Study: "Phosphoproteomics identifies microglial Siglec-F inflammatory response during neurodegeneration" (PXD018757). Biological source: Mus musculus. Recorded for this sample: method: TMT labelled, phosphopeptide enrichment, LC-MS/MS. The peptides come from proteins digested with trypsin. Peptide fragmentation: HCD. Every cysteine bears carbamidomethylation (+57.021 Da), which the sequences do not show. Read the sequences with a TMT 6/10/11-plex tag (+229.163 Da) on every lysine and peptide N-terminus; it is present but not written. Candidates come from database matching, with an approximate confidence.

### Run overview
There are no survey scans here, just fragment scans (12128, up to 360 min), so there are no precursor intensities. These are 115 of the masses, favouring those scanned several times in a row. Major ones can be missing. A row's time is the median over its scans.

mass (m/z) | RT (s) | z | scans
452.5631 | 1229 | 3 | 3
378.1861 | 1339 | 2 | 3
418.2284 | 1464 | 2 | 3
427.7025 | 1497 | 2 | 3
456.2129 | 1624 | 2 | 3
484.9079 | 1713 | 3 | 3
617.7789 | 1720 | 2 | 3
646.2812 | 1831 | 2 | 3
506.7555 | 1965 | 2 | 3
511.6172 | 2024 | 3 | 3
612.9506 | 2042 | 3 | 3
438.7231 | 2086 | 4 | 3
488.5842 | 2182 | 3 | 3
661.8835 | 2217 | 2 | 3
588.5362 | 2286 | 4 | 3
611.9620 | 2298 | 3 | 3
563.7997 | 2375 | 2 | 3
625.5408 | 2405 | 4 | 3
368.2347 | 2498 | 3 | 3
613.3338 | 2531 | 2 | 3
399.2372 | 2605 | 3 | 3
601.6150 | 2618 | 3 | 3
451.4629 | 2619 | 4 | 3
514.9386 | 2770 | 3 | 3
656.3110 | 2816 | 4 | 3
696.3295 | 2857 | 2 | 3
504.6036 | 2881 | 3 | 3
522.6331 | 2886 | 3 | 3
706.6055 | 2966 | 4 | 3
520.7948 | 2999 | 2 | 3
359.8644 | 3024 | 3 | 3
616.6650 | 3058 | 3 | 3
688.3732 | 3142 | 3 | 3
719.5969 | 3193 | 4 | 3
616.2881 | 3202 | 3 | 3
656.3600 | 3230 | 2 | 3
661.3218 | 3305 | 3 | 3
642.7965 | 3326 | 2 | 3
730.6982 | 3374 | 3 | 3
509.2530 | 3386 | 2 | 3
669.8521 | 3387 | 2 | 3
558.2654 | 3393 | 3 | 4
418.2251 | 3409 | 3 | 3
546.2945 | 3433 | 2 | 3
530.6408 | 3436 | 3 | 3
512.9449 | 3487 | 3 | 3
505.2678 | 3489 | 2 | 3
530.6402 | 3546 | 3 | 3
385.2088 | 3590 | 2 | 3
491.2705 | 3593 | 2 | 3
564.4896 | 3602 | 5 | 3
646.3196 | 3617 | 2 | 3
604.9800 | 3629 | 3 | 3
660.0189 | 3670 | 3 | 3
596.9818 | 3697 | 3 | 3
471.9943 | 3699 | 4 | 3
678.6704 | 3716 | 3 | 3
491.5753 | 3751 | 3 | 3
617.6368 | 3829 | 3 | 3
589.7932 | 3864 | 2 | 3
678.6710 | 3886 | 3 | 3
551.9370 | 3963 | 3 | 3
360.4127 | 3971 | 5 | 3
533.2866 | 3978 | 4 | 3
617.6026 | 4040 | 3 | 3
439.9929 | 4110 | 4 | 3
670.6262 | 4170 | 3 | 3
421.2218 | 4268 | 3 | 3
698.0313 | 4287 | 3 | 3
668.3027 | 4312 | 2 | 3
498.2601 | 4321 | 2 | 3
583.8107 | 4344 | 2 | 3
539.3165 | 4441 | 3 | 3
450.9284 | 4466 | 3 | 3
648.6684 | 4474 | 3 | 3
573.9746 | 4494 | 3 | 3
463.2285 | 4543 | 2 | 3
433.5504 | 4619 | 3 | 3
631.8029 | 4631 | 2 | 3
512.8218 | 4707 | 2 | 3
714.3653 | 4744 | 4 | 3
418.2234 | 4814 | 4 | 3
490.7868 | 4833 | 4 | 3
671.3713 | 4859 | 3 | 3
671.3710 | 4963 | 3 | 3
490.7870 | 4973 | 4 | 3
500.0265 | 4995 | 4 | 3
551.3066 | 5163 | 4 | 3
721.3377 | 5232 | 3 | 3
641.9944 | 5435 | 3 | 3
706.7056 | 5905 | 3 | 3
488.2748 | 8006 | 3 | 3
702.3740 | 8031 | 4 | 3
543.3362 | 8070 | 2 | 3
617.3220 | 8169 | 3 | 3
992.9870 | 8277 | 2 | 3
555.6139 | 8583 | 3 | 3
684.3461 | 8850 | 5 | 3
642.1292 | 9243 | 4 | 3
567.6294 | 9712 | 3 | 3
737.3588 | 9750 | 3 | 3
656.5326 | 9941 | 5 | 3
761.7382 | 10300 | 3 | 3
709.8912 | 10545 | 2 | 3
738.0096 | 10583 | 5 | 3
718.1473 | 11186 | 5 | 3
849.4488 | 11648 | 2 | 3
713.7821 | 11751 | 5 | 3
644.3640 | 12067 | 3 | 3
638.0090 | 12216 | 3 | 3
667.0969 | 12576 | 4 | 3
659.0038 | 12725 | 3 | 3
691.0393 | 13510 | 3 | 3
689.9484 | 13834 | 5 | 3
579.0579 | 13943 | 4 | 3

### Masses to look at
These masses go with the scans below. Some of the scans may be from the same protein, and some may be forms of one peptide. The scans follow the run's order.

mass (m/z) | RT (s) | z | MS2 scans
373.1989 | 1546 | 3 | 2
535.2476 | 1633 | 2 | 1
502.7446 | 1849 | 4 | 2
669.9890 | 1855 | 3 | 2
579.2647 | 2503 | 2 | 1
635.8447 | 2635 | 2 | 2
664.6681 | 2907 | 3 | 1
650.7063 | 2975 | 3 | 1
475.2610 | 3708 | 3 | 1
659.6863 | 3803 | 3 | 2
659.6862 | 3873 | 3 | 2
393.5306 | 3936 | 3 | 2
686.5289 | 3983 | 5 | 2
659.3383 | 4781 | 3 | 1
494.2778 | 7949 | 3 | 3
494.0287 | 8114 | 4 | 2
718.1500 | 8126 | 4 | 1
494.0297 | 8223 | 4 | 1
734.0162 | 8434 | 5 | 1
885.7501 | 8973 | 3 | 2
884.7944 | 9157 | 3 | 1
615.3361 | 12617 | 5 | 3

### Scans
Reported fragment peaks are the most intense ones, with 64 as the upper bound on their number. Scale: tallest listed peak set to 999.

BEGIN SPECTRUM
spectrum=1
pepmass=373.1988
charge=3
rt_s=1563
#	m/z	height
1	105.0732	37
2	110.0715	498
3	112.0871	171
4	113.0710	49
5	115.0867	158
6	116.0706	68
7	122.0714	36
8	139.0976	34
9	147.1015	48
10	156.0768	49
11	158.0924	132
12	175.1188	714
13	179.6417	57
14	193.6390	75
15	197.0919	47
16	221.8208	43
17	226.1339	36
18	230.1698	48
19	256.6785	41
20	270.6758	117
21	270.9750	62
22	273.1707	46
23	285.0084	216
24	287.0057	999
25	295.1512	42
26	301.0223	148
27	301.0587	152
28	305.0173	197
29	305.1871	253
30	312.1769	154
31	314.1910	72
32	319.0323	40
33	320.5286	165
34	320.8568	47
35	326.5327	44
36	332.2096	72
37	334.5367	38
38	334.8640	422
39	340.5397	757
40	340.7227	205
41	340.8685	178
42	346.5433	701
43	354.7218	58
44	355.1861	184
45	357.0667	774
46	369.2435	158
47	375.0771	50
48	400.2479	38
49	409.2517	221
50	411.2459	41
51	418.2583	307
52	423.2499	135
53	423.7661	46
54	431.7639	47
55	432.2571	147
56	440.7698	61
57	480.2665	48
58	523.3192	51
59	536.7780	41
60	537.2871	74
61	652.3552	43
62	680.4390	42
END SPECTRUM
Sequence: RPGS(+79.97)VHR
Match confidence: confident
Could also be: n/a
Source protein: Muscarinic acetylcholine receptor M1 (Chrm1, P12657)
Identified fragments: 340.5397 precursor-H3PO4³⁺; 175.1188 y1; 110.0715 H immonium; 305.1871 b4-H3PO4²⁺; 112.0871 R-NH3 immonium; 312.1769 y2; 423.2499 b6-H3PO4²⁺; 158.0924 y1-NH3; 270.6758 b3²⁺; 193.6390 b1²⁺; 537.2871 y5-H3PO4; 354.7218 b5-H3PO4²⁺; 523.3192 b3-NH3; 230.1698 tag ion; 480.2665 y4-H3PO4; 295.1512 y2-NH3; 411.2459 y3

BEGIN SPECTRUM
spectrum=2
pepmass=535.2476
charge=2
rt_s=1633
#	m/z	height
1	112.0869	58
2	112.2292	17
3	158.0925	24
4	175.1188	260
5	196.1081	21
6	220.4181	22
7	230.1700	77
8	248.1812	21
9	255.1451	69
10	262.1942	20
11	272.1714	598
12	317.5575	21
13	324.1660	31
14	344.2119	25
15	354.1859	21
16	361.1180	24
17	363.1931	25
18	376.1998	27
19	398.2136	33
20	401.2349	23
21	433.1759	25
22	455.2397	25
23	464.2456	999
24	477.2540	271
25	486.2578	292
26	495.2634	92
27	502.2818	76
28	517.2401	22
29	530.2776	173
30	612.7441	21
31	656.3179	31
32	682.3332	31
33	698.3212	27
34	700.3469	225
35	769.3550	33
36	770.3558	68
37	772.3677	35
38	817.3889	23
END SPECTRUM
Sequence: NGETS(+79.97)PR
Match confidence: confident
Could also be: n/a
Source protein: Gamma-adducin (Add3, Q9QYB5)
Identified fragments: 272.1714 y2; 486.2578 precursor-H3PO4²⁺; 175.1188 y1; 700.3469 b5-H3PO4; 530.2776 b3; 230.1700 tag ion; 502.2818 a3; 255.1451 y2-NH3; 112.0869 R-NH3 immonium; 344.2119 b1; 158.0925 y1-NH3; 401.2349 b2

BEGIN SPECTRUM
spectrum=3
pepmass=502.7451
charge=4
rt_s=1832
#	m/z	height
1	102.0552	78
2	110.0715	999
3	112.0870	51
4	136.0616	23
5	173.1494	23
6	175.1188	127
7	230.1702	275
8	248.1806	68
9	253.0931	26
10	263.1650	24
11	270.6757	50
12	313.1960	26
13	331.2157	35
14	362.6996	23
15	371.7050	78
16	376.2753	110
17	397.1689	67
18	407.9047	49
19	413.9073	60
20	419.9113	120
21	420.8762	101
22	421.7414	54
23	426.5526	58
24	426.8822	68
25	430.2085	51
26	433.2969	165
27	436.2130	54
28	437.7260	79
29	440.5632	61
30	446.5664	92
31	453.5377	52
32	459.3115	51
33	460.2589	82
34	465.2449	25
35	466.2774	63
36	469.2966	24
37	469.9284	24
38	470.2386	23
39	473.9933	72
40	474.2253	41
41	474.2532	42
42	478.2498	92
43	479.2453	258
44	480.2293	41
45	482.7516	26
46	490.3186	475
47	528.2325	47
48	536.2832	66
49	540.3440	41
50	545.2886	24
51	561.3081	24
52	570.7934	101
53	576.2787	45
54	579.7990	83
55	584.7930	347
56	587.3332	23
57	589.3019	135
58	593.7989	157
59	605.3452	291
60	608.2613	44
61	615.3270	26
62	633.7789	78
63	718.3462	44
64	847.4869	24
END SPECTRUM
Sequence: TEEERT(+79.97)PNHDGGK
Match confidence: confident
Could also be: n/a
Source protein: Neural cell adhesion molecule 1 (Ncam1, P13595)
Identified fragments: 110.0715 H immonium; 490.3186 y3; 584.7930 b8-H3PO4²⁺; 605.3452 y4; 230.1702 tag ion; 479.2453 b6-H3PO4²⁺; 433.2969 y2; 589.3019 b3; 376.2753 y1; 478.2498 precursor-H3PO4⁴⁺; 460.2589 b2; 437.7260 b5²⁺; 633.7789 b8²⁺; 371.7050 y5²⁺; 102.0552 E immonium; 112.0870 R-NH3 immonium; 528.2325 b6²⁺; 718.3462 b4; 331.2157 b1; 253.0931 HD internal; 561.3081 a3; 362.6996 y5-H2O²⁺; 587.3332 y4-H2O

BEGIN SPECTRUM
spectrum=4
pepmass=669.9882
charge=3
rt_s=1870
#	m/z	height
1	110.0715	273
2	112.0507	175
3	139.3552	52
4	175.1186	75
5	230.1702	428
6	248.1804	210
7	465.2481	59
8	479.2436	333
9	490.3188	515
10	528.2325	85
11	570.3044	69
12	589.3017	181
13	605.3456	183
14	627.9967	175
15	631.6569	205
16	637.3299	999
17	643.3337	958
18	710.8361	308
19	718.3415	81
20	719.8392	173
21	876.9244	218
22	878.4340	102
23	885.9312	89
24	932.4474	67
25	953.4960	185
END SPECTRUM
The same neutral mass as scan 3, at another charge. Recurring here: that scan's b3, b4, b6²⁺, y3 and y4.
Sequence: TEEERT(+79.97)PNHDGGK
Match confidence: fairly confident
Could also be: n/a
Source protein: Neural cell adhesion molecule 1 (Ncam1, P13595)
Identified fragments: 637.3299 precursor-H3PO4³⁺; 490.3188 y3; 230.1702 tag ion; 479.2436 b6-H3PO4²⁺; 710.8361 b10-H3PO4²⁺; 110.0715 H immonium; 953.4960 y7; 605.3456 y4; 589.3017 b3; 528.2325 b6²⁺; 718.3415 b4

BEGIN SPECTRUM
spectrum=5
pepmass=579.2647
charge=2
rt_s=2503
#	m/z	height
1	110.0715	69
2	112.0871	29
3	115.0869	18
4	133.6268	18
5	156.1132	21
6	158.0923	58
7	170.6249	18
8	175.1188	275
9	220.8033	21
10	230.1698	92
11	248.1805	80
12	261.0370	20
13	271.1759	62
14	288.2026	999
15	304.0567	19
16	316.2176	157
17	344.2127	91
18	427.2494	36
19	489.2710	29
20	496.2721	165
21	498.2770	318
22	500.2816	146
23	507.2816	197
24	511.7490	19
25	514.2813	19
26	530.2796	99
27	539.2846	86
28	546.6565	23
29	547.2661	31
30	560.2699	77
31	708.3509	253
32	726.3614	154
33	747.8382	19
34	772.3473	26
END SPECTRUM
Sequence: NM(+15.99)S(+79.97)PDLR
Match confidence: confident
Could also be: n/a
Source protein: Gamma-adducin (Add3, Q9QYB5)
Identified fragments: 288.2026 y2; 175.1188 y1; 316.2176 a1; 500.2816 y4; 530.2796 precursor-H3PO4²⁺; 230.1698 tag ion; 344.2127 b1; 560.2699 b3-H3PO4; 271.1759 y2-NH3; 158.0923 y1-NH3; 427.2494 b2-CH4SO; 547.2661 precursor-CH4SO²⁺; 112.0871 R-NH3 immonium; 772.3473 b5-H3PO4

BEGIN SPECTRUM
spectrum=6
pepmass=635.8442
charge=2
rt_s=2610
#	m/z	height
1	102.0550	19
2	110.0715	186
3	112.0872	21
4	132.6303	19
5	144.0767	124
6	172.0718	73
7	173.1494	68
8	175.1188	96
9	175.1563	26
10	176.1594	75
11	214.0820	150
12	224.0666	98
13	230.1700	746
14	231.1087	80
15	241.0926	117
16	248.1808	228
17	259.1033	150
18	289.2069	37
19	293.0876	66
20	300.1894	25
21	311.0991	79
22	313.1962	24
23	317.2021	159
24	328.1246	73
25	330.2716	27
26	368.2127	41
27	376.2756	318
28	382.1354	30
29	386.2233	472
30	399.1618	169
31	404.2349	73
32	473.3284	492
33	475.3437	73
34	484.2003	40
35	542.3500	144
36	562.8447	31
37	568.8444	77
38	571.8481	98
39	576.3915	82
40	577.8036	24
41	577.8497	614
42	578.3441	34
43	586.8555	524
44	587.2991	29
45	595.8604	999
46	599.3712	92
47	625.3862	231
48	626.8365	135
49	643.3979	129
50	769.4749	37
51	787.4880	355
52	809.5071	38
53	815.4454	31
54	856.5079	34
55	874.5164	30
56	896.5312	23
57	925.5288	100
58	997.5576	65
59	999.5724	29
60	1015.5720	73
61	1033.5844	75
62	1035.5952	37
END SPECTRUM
Sequence: SS(+79.97)PNTVK
Match confidence: fairly confident
Could also be: n/a
Source protein: Muscarinic acetylcholine receptor M1 (Chrm1, P12657)
Identified fragments: 230.1700 tag ion; 586.8555 precursor-H3PO4²⁺; 386.2233 b2-H3PO4; 787.4880 y5; 376.2756 y1; 317.2021 b1; 626.8365 precursor-H2O²⁺; 576.3915 y3; 475.3437 y2; 484.2003 b2; 769.4749 y5-H2O; 289.2069 a1; 856.5079 y6-H3PO4

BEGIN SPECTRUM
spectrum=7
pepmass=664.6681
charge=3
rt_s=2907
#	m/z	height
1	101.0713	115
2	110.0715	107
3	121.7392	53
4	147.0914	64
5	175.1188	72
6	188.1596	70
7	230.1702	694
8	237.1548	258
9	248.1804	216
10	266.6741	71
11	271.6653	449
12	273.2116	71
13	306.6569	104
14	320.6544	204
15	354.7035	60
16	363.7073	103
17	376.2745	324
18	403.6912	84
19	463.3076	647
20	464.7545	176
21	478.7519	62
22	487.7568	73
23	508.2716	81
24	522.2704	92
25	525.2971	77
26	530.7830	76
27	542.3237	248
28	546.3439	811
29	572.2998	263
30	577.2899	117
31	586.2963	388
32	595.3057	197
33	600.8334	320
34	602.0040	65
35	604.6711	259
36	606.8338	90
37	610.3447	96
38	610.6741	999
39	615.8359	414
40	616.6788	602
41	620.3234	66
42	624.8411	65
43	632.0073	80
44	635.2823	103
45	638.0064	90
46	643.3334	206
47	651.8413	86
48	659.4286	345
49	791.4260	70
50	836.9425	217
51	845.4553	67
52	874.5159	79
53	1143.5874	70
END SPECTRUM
Sequence: SRS(+79.97)PSTESQLM(+15.99)SK
Match confidence: confident
Could also be: n/a
Source protein: Beta-adducin (Add2, Q9QYB8)
Identified fragments: 546.3439 y3-CH4SO; 230.1702 tag ion; 463.3076 y2; 271.6653 b3-H3PO4²⁺; 586.2963 b9-H3PO4²⁺; 659.4286 y4-CH4SO; 376.2745 y1; 237.1548 b2²⁺; 542.3237 b3-H3PO4; 643.3334 precursor-CH4SO³⁺; 320.6544 b3²⁺; 101.0713 Q immonium; 363.7073 b5-H3PO4²⁺; 635.2823 b9²⁺; 610.3447 y3; 522.2704 b8-H3PO4²⁺; 403.6912 b5-H2O²⁺; 632.0073 precursor-H3PO4³⁺; 874.5159 y6-CH4SO; 478.7519 b7-H3PO4²⁺

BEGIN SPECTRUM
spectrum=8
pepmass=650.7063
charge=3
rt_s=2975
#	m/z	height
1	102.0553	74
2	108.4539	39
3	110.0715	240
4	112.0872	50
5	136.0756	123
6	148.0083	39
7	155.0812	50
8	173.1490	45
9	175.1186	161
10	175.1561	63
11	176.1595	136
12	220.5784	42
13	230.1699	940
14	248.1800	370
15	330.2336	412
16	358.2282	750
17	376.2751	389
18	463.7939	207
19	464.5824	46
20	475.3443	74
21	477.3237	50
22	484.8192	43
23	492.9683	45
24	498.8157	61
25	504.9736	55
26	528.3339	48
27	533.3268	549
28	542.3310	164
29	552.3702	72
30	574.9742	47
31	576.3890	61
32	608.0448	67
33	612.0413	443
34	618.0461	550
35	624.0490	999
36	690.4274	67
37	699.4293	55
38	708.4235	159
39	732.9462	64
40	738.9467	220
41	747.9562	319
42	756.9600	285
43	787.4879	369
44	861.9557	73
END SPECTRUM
Against scan 6, the neutral mass is about 679.42 Da heavier. Shared peaks include that scan's y1, y2, y3 and y5.
Sequence: QPPKSS(+79.97)PNTVK
Match confidence: fairly confident
Could also be: n/a
Source protein: Muscarinic acetylcholine receptor M1 (Chrm1, P12657)
Identified fragments: 230.1699 tag ion; 358.2282 b1; 618.0461 precursor-H3PO4³⁺; 533.3268 b6-H3PO4²⁺; 330.2336 a1; 376.2751 y1; 787.4879 y5; 747.9562 y10-H3PO4²⁺; 475.3443 y2; 552.3702 PPK internal; 690.4274 y4; 576.3890 y3; 498.8157 b5²⁺; 699.4293 y9-H3PO4²⁺

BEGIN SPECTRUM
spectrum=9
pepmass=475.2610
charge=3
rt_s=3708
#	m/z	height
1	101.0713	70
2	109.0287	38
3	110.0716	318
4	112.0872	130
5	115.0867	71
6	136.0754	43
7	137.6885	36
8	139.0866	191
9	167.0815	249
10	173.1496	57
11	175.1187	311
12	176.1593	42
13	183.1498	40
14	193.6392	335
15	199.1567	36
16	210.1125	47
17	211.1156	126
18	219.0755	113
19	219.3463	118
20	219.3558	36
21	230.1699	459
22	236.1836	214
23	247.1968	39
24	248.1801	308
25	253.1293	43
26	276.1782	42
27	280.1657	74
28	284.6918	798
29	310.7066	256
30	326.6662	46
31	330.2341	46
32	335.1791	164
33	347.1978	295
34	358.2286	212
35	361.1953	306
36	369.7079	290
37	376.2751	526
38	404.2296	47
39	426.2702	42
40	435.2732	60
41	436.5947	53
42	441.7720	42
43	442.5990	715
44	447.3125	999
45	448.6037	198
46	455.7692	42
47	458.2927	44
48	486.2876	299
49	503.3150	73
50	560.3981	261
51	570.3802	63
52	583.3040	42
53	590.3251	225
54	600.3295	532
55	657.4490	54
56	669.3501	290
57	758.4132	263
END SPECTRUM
Sequence: QQNS(+79.97)PLAK
Match confidence: confident
Could also be: n/a
Source protein: Misshapen-like kinase 1 (Mink1, Q9JM52)
Identified fragments: 447.3125 y2; 442.5990 precursor-H3PO4³⁺; 600.3295 b3; 376.2751 y1; 230.1699 tag ion; 486.2876 b2; 669.3501 b4-H3PO4; 560.3981 y3; 358.2286 b1; 101.0713 Q immonium; 657.4490 y4; 330.2341 a1; 458.2927 a2; 583.3040 b3-NH3

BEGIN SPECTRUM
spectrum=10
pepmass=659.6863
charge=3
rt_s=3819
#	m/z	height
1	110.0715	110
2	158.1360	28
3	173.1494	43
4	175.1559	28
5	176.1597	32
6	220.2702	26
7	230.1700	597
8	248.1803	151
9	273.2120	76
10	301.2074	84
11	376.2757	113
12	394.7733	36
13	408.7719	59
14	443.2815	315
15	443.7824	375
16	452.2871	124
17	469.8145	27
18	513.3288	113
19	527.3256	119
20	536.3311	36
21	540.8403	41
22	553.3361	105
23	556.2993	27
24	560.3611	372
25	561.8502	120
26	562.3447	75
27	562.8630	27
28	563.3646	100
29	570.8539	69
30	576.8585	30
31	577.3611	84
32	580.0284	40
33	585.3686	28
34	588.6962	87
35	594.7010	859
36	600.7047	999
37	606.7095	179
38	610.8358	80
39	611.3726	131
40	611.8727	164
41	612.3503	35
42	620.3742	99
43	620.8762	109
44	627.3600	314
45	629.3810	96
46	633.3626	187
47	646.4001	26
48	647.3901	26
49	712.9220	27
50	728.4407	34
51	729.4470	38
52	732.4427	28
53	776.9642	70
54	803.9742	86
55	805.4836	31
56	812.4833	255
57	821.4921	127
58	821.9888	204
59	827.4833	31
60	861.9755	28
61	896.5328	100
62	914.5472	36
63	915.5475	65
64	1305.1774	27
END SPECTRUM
Sequence: AGTKS(+79.97)PAVS(+79.97)PSK
Match confidence: confident
Could also be: n/a
Source protein: Beta-adducin (Add2, Q9QYB8)
Identified fragments: 230.1700 tag ion; 560.3611 y3; 443.2815 b5-H3PO4²⁺; 527.3256 b7-H3PO4²⁺; 376.2757 y1; 896.5328 y7-H3PO4; 629.3810 y4-H3PO4; 301.2074 b1; 273.2120 a1; 408.7719 b4²⁺; 728.4407 y5-H3PO4; 576.8585 b8-H3PO4²⁺

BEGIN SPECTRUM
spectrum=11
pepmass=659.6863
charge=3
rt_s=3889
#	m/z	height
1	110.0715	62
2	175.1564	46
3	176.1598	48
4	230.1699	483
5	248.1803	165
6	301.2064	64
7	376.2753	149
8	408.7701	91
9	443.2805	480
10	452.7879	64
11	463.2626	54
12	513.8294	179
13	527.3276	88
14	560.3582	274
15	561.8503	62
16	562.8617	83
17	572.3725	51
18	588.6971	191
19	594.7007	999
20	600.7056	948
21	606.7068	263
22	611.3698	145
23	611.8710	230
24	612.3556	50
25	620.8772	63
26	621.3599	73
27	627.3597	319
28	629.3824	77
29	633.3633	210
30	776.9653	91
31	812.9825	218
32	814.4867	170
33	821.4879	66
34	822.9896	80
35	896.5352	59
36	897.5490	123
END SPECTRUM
The same precursor as scan 10. Recurring here: that scan's b1, b4²⁺, y1 and y3.
Sequence: AGTKS(+79.97)PAVS(+79.97)PSK
Match confidence: confident
Could also be: n/a
Source protein: Beta-adducin (Add2, Q9QYB8)
Identified fragments: 230.1699 tag ion; 443.2805 b5-H3PO4²⁺; 560.3582 y3; 376.2753 y1; 408.7701 b4²⁺; 527.3276 b7-H3PO4²⁺; 629.3824 y4-H3PO4; 301.2064 b1; 896.5352 y7-H3PO4

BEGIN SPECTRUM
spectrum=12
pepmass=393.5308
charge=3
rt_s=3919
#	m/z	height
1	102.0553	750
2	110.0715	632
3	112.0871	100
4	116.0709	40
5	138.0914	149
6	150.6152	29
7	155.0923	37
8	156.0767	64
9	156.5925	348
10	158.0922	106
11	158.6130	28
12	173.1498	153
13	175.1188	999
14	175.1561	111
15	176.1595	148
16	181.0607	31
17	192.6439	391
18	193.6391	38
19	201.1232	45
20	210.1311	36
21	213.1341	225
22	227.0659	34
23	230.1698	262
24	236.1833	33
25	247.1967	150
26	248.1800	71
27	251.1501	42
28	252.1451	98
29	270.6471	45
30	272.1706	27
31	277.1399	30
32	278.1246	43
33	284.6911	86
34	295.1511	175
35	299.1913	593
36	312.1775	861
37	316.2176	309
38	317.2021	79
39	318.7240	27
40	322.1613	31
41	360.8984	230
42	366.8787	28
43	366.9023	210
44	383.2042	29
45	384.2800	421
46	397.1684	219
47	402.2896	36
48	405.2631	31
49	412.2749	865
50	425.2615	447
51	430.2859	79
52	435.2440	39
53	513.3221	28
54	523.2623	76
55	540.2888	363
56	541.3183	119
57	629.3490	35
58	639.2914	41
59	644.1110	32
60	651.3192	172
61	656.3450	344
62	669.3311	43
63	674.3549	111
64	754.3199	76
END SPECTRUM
Sequence: S(+79.97)IEDLHR
Match confidence: confident
Could also be: n/a
Source protein: Formin-like protein 2 (Fmnl2, A2APV2)
Identified fragments: 175.1188 y1; 412.2749 b2-H3PO4; 312.1775 y2; 102.0553 E immonium; 110.0715 H immonium; 425.2615 y3; 540.2888 y4; 156.5925 y2²⁺; 656.3450 b4-H3PO4; 230.1698 tag ion; 213.1341 y3²⁺; 397.1684 b1; 295.1511 y2-NH3; 651.3192 y5-H2O; 541.3183 b3-H3PO4; 158.0922 y1-NH3; 112.0871 R-NH3 immonium; 754.3199 b4; 523.2623 y4-NH3; 270.6471 y4²⁺; 669.3311 y5; 251.1501 LH internal; 639.2914 b3

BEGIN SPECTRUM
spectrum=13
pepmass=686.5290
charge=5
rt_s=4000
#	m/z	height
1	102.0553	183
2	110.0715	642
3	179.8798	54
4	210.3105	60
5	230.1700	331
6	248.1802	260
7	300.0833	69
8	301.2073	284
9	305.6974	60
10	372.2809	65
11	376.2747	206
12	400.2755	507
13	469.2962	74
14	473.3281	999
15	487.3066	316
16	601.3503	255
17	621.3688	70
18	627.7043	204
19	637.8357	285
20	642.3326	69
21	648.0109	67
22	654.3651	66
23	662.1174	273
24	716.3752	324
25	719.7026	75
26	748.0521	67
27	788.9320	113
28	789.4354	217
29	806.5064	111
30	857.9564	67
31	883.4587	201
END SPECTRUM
Sequence: AVSNDNEDTNGDGVHEITSRDS(+79.97)PVHPK
Match confidence: tentative
Could also be: AVSNDNEDTNGDGVHEITS(+79.97)RDSPVHPK (doubtful); AVSNDNEDTNGDGVHEIT(+79.97)SRDSPVHPK (doubtful)
These differ only in where the modification sits.
Source protein: Jouberin (Ahi1, Q8K3E5)
Identified fragments (top candidate): 473.3281 y2; 110.0715 H immonium; 400.2755 b2; 230.1700 tag ion; 716.3752 b5; 487.3066 b3; 301.2073 b1; 601.3503 b4; 376.2747 y1; 102.0553 E immonium; 788.9320 y12-H3PO4²⁺; 806.5064 y5; 469.2962 b3-H2O; 372.2809 a2; 305.6974 y3²⁺

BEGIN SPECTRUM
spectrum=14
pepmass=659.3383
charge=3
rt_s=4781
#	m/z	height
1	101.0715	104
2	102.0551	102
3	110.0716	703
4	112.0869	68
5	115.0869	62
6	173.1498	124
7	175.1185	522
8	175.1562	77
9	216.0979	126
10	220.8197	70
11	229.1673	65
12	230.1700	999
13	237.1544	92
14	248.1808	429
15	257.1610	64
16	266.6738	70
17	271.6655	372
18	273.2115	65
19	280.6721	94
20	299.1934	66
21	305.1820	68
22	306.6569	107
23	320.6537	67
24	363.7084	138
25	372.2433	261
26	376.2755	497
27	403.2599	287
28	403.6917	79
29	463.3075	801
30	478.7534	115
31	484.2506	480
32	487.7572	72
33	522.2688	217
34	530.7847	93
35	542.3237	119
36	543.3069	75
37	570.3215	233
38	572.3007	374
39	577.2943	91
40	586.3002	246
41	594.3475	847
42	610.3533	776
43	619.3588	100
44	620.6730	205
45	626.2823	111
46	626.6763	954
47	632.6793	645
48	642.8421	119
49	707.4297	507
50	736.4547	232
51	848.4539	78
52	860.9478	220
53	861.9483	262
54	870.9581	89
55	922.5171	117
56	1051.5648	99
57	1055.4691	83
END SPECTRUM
Relative to scan 7, the neutral mass is about 15.99 Da lighter. Shared peaks include that scan's b2²⁺, b3²⁺, y1 and y2. Shifted by that mass: scan 7's y3 to 594.3475.
Sequence: SRS(+79.97)PSTESQLMSK
Match confidence: leaning
Could also be: S(+79.97)RSPSTESQLMSK (doubtful)
These differ only in where the modification sits.
Source protein: Beta-adducin (Add2, Q9QYB8)
Identified fragments (top candidate): 230.1700 tag ion; 626.6763 precursor-H3PO4³⁺; 594.3475 y3; 463.3075 y2; 707.4297 y4; 376.2755 y1; 271.6655 b3-H3PO4²⁺; 586.3002 b9-H3PO4²⁺; 522.2688 b8-H3PO4²⁺; 363.7084 b5-H3PO4²⁺; 542.3237 b3-H3PO4; 642.8421 b10-H3PO4²⁺; 922.5171 y6; 478.7534 b7-H3PO4²⁺; 626.2823 b9-H2O²⁺; 101.0715 Q immonium; 102.0551 E immonium; 1051.5648 y7; 237.1544 b2²⁺; 403.6917 b5-H2O²⁺; 112.0869 R-NH3 immonium; 320.6537 b3²⁺

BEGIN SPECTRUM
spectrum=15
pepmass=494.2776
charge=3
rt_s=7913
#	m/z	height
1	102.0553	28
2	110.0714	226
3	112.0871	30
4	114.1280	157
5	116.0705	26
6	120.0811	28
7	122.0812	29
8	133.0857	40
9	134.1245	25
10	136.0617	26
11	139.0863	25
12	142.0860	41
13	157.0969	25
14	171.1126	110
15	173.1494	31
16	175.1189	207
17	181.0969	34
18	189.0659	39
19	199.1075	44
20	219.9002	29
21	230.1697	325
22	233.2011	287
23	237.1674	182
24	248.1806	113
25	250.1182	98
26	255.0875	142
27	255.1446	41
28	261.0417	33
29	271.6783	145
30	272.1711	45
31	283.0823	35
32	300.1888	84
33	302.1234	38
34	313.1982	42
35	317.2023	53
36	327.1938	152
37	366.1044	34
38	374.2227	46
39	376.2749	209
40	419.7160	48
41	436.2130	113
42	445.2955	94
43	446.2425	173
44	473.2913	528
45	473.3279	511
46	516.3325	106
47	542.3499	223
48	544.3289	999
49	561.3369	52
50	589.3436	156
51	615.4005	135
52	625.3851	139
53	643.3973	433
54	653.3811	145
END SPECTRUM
Sequence: SGVAVPTS(+79.97)PK
Match confidence: confident
Could also be: n/a
Source protein: Programmed cell death protein 4 (Pdcd4, Q61823)
Identified fragments: 544.3289 b4; 473.2913 b3; 473.3279 y2; 643.3973 b5; 230.1697 tag ion; 542.3499 y3-H3PO4; 376.2749 y1; 237.1674 y2²⁺; 271.6783 y3-H3PO4²⁺; 625.3851 b5-H2O; 615.4005 a5; 171.1126 VA internal; 516.3325 a4; 445.2955 a3; 317.2023 b1; 419.7160 y5²⁺; 374.2227 b2; 199.1075 PT internal; 181.0969 PT-H2O internal; 366.1044 PTS(+79.97) internal; 157.0969 GV internal

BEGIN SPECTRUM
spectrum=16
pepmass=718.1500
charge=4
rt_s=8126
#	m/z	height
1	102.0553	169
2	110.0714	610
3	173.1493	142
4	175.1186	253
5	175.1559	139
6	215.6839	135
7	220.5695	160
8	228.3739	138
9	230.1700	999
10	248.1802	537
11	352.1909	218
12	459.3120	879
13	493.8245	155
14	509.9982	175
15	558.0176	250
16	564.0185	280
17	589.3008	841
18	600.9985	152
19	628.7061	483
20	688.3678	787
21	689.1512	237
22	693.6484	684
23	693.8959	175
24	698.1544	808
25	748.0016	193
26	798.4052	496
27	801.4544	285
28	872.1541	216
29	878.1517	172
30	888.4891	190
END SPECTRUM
Sequence: TEEVLSPDGSPSKS(+79.97)PSKK
Match confidence: tentative
Could also be: TEEVLSPDGS(+79.97)PSKSPSKK (doubtful); TEEVLSPDGSPS(+79.97)KSPSKK (doubtful)
These differ only in where the modification sits.
Source protein: Gamma-adducin (Add3, Q9QYB5)
Identified fragments (top candidate): 230.1700 tag ion; 459.3120 y4²⁺; 589.3008 b3; 688.3678 b4; 693.6484 precursor-H3PO4⁴⁺; 801.4544 b5; 888.4891 b6; 693.8959 precursor-H3PO4⁴⁺ iso1; 102.0553 E immonium; 493.8245 y5-H3PO4²⁺

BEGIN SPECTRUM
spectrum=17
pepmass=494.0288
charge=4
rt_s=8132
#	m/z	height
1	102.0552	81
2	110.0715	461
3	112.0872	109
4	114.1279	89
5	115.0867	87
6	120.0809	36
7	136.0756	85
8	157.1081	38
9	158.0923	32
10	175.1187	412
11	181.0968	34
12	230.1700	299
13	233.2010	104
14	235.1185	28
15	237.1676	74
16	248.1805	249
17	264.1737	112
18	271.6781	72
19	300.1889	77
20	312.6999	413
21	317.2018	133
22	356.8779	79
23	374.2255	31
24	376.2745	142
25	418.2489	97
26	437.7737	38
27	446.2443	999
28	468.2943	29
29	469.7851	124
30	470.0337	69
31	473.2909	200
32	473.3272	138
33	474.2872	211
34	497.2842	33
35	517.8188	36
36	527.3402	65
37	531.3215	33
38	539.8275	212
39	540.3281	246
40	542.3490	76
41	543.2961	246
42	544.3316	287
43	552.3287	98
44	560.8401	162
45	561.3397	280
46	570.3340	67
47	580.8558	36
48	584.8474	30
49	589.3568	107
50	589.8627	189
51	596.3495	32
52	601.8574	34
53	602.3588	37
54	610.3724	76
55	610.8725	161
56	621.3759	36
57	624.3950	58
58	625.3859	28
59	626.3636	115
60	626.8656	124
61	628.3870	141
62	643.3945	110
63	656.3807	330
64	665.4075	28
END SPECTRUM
Sequence: SEPLVSGIRT(+79.97)PPVRR
Match confidence: fairly confident
Could also be: n/a
Source protein: Phosphatase and actin regulator 3 (Phactr3, Q8BYK5)
Identified fragments: 446.2443 b2; 312.6999 y5²⁺; 175.1187 y1; 656.3807 b4; 230.1700 tag ion; 543.2961 b3; 560.8401 y10-H3PO4²⁺; 628.3870 a4; 317.2018 b1; 626.8656 b10-H3PO4²⁺ iso1; 626.3636 b10-H3PO4²⁺; 264.1737 y4²⁺; 112.0872 R-NH3 immonium; 418.2489 a2; 102.0552 E immonium; 300.1889 LVS internal; 610.3724 y11-H3PO4²⁺; 527.3402 y4; 624.3950 y5; 157.1081 y1-H2O; 158.0923 y1-NH3; 584.8474 b9²⁺

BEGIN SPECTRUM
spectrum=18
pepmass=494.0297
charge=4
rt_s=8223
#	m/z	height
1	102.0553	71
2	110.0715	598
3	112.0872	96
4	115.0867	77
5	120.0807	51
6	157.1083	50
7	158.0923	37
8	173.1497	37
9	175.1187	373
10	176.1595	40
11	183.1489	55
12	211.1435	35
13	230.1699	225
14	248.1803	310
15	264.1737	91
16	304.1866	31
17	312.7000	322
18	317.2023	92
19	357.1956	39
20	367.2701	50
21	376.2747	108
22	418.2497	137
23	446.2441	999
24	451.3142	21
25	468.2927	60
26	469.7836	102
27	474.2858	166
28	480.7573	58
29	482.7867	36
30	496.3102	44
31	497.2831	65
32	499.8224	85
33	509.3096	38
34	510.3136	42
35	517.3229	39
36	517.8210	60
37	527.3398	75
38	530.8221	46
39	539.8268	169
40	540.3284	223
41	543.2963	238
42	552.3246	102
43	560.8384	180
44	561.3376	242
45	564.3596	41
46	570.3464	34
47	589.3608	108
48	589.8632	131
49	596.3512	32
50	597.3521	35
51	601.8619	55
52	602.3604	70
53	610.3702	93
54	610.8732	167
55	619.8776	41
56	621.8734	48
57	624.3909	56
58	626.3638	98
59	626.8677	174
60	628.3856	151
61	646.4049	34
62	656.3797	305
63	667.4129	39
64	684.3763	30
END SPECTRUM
The same precursor as scan 17, but 2 min later. The peaks in common include scan 17's b2, b3, b4, y1, y4, y4²⁺, y5 and y5²⁺.
Sequence: SEPLVSGIRT(+79.97)PPVRR
Match confidence: fairly confident
Could also be: n/a
Source protein: Phosphatase and actin regulator 3 (Phactr3, Q8BYK5)
Identified fragments: 446.2441 b2; 175.1187 y1; 312.7000 y5²⁺; 656.3797 b4; 561.3376 y10-H3PO4²⁺ iso1; 543.2963 b3; 230.1699 tag ion; 560.8384 y10-H3PO4²⁺; 628.3856 a4; 418.2497 a2; 626.3638 b10-H3PO4²⁺; 112.0872 R-NH3 immonium; 610.3702 y11-H3PO4²⁺; 317.2023 b1; 264.1737 y4²⁺; 527.3398 y4; 102.0553 E immonium; 624.3909 y5; 183.1489 PL-CO internal; 157.1083 y1-H2O; 510.3136 y4-NH3; 517.3229 y9-H3PO4²⁺; 158.0923 y1-NH3; 211.1435 PL internal; 304.1866 y5-NH3²⁺

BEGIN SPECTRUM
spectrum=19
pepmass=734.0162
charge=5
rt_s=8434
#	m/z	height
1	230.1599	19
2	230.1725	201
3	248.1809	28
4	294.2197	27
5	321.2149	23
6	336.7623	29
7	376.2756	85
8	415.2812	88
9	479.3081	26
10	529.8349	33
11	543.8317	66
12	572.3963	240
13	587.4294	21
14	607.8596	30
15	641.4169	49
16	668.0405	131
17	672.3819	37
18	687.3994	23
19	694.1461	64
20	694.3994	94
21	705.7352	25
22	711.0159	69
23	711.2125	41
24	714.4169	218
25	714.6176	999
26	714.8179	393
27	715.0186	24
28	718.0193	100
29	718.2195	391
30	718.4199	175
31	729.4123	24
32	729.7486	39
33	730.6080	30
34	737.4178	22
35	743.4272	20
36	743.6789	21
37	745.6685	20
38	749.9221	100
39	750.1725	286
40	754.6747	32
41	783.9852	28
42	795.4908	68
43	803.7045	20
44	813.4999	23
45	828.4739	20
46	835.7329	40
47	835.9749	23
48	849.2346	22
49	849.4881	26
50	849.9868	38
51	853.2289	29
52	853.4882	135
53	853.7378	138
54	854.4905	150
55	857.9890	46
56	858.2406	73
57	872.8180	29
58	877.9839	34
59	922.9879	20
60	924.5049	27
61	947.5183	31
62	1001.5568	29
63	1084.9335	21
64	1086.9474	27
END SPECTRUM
Sequence: KLEQEQEGEKDIATEKPGS(+79.97)PVK
Match confidence: fairly confident
Could also be: KLEQEQEGEKDIAT(+79.97)EKPGSPVK (doubtful)
These differ only in where the modification sits.
Source protein: Beta-adducin (Add2, Q9QYB8)
Identified fragments (top candidate): 572.3963 y3; 714.4169 precursor-H3PO4⁵⁺; 230.1725 tag ion; 668.0405 b11³⁺; 415.2812 b3²⁺; 376.2756 y1; 795.4908 y6-H3PO4; 543.8317 b5²⁺; 641.4169 y4-H3PO4; 729.7486 b13³⁺ iso1; 672.3819 b7²⁺; 730.6080 precursor-NH3⁵⁺; 607.8596 b6²⁺; 1001.5568 b11²⁺; 783.9852 y11-H3PO4²⁺; 294.2197 b1²⁺; 479.3081 b4²⁺; 705.7352 b12³⁺; 729.4123 b13³⁺; 321.2149 y4-H3PO4²⁺; 587.4294 b1

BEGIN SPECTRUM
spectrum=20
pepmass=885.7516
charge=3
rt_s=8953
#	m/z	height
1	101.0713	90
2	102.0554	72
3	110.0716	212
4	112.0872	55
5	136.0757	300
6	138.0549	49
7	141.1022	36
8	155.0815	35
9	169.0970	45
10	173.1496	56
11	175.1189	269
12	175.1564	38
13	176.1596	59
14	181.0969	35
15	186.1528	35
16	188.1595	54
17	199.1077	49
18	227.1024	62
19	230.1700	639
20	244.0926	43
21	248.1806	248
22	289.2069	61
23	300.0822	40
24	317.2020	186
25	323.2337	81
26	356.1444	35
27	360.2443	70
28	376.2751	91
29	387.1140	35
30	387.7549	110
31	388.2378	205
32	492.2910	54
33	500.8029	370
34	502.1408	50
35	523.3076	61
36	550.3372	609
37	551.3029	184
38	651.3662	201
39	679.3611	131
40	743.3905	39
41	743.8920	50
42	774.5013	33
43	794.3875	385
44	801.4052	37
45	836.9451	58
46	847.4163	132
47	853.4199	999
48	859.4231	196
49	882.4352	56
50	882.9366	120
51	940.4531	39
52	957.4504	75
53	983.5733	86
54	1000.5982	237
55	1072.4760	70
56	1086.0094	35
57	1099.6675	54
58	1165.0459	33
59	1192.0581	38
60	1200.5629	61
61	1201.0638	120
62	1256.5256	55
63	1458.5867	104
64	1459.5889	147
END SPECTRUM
Sequence: SAYQDYDS(+79.97)DSDVPEELKR
Match confidence: fairly confident
Could also be: n/a
Source protein: Syndetin (Vps50, Q8CI71)
Identified fragments: 230.1700 tag ion; 550.3372 y7²⁺; 794.3875 b5; 500.8029 y6²⁺; 136.0757 Y immonium; 175.1189 y1; 1000.5982 y6; 388.2378 b2; 651.3662 y9²⁺; 317.2020 b1; 551.3029 b3; 1459.5889 b11-H3PO4 iso1; 679.3611 b4; 387.7549 y4²⁺; 1458.5867 b11-H3PO4; 101.0713 Q immonium; 983.5733 y6-NH3; 323.2337 y3²⁺; 957.4504 b6; 102.0554 E immonium; 360.2443 a2; 1072.4760 b7; 227.1024 PE internal; 523.3076 a3; 289.2069 a1; 882.4352 y13-H3PO4²⁺; 112.0872 R-NH3 immonium; 1256.5256 b9-H3PO4; 492.2910 y6-NH3²⁺; 1099.6675 y7; 743.8920 y11-H3PO4²⁺ iso1; 199.1077 PE-CO internal; 244.0926 QD internal; 743.3905 y11-H3PO4²⁺; 356.1444 PEE internal; 774.5013 y4

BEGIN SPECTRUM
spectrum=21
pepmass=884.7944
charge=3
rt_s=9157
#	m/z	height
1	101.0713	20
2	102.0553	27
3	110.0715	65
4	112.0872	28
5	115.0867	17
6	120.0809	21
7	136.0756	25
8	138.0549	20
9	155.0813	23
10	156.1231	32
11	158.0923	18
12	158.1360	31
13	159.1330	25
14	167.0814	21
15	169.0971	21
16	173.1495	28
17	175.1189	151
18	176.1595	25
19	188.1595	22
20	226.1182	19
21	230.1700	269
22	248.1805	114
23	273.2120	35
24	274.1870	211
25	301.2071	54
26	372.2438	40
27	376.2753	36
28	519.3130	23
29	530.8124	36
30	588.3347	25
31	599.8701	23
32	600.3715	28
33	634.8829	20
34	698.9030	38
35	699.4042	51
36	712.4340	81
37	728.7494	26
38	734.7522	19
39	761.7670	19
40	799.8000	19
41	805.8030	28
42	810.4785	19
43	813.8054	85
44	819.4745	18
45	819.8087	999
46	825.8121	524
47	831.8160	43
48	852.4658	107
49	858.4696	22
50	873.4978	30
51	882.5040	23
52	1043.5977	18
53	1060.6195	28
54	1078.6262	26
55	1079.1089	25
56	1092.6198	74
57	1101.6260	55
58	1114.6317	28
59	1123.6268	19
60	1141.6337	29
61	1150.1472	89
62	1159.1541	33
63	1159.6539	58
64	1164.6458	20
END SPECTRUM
Sequence: AAFS(+79.97)KDES(+79.97)KEPIVEVR
Match confidence: confident
Could also be: n/a
Source protein: Neural cell adhesion molecule 1 (Ncam1, P13595)
Identified fragments: 230.1700 tag ion; 274.1870 y2; 175.1189 y1; 712.4340 y6; 301.2071 b1; 699.4042 y10-H3PO4²⁺ iso1; 372.2438 b2; 698.9030 y10-H3PO4²⁺; 530.8124 b6-H3PO4²⁺; 273.2120 a1; 600.3715 y8²⁺ iso1; 112.0872 R-NH3 immonium; 1060.6195 b6-H3PO4; 102.0553 E immonium; 588.3347 b4-H3PO4; 599.8701 y8²⁺; 519.3130 b3; 120.0809 F immonium; 158.0923 y1-NH3

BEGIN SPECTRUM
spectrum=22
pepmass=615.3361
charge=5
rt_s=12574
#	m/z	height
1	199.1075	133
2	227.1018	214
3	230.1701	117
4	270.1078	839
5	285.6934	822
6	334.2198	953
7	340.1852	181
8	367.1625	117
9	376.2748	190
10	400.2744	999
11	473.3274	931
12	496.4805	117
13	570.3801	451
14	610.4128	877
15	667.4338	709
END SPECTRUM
Sequence: GIPLPTGDTS(+79.97)PEPELLPGDPLPPPK
Match confidence: tentative
Could also be: GIPLPT(+79.97)GDTSPEPELLPGDPLPPPK (doubtful); GIPLPTGDT(+79.97)SPEPELLPGDPLPPPK (doubtful)
These differ only in where the modification sits.
Source protein: Eukaryotic translation initiation factor 3 subunit G (Eif3g, Q9Z1D1)
Identified fragments (top candidate): 400.2744 b2; 334.2198 y4²⁺; 473.3274 y2; 610.4128 b4; 270.1078 PGD internal; 285.6934 y3²⁺; 667.4338 y4; 570.3801 y3; 227.1018 PE internal; 376.2748 y1; 340.1852 PEL internal; 199.1075 PT internal; 230.1701 tag ion; 367.1625 PGDP internal

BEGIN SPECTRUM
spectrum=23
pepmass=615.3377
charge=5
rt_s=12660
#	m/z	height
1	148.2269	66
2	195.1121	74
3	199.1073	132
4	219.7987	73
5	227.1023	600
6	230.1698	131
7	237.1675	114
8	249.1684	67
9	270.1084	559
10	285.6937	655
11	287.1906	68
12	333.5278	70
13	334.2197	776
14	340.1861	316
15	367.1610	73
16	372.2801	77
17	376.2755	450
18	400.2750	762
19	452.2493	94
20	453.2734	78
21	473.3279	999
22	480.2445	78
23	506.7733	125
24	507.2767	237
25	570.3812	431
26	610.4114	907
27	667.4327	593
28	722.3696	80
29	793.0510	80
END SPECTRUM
Sequence: GIPLPTGDTS(+79.97)PEPELLPGDPLPPPK
Match confidence: tentative
Could also be: GIPLPT(+79.97)GDTSPEPELLPGDPLPPPK (doubtful); GIPLPTGDT(+79.97)SPEPELLPGDPLPPPK (doubtful)
These differ only in where the modification sits.
Source protein: Eukaryotic translation initiation factor 3 subunit G (Eif3g, Q9Z1D1)
Identified fragments (top candidate): 473.3279 y2; 610.4114 b4; 334.2197 y4²⁺; 400.2750 b2; 285.6937 y3²⁺; 227.1023 PE internal; 667.4327 y4; 270.1084 PGD internal; 376.2755 y1; 570.3812 y3; 340.1861 PEL internal; 199.1073 PT internal; 230.1698 tag ion; 237.1675 y2²⁺; 453.2734 PELL internal; 480.2445 PGDPL internal; 372.2801 a2; 195.1121 PP internal; 367.1610 PGDP internal; 287.1906 b1

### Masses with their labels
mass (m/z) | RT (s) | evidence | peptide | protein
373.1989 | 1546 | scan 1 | RPGS(+79.97)VHR | Chrm1
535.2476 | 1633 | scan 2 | NGETS(+79.97)PR | Add3
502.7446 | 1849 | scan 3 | TEEERT(+79.97)PNHDGGK | Ncam1
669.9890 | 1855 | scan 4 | TEEERT(+79.97)PNHDGGK | Ncam1
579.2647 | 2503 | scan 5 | NM(+15.99)S(+79.97)PDLR | Add3
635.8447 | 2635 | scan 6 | SS(+79.97)PNTVK | Chrm1
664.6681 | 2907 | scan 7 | SRS(+79.97)PSTESQLM(+15.99)SK | Add2
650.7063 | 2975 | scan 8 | QPPKSS(+79.97)PNTVK | Chrm1
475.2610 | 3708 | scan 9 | QQNS(+79.97)PLAK | Mink1
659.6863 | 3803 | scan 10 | AGTKS(+79.97)PAVS(+79.97)PSK | Add2
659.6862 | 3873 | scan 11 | AGTKS(+79.97)PAVS(+79.97)PSK | Add2
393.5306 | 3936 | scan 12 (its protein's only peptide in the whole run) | S(+79.97)IEDLHR | Fmnl2 (rests on one peptide)
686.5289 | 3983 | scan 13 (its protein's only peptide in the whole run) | AVSNDNEDTNGDGVHEITSRDS(+79.97)PVHPK (site uncertain) | Ahi1 (rests on one peptide)
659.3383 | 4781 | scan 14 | SRS(+79.97)PSTESQLMSK (site uncertain) | Add2
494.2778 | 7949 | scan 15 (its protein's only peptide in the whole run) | SGVAVPTS(+79.97)PK | Pdcd4 (rests on one peptide)
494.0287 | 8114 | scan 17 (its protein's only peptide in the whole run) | SEPLVSGIRT(+79.97)PPVRR | Phactr3 (rests on one peptide)
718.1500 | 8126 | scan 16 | TEEVLSPDGSPSKS(+79.97)PSKK (site uncertain) | Add3
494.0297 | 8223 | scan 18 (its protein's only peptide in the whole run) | SEPLVSGIRT(+79.97)PPVRR | Phactr3 (rests on one peptide)
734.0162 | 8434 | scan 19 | KLEQEQEGEKDIATEKPGS(+79.97)PVK (site uncertain) | Add2
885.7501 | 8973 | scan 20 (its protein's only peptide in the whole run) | SAYQDYDS(+79.97)DSDVPEELKR | Vps50 (rests on one peptide)
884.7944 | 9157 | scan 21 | AAFS(+79.97)KDES(+79.97)KEPIVEVR | Ncam1
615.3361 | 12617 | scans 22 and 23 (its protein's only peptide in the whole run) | GIPLPTGDTS(+79.97)PEPELLPGDPLPPPK (site uncertain) | Eif3g (rests on one peptide)

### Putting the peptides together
- Scans 1, 6 and 8: 3 peptides of Muscarinic acetylcholine receptor M1 (Chrm1, P12657). These scans cover residues 317-327 and 448-454 of its 460 residues.
- Scans 2, 5 and 16: 3 peptides of Gamma-adducin (Add3, Q9QYB5). These scans cover residues 40-46, 457-463 and 668-685 of its 706 residues.
- Scans 3, 4 and 21: 2 peptides of Neural cell adhesion molecule 1 (Ncam1, P13595). These scans cover residues 767-795 of its 1115 residues.
- Scans 7, 10, 11, 14 and 19: 3 peptides of Beta-adducin (Add2, Q9QYB8). These scans cover residues 528-540, 576-597 and 610-621 of its 725 residues.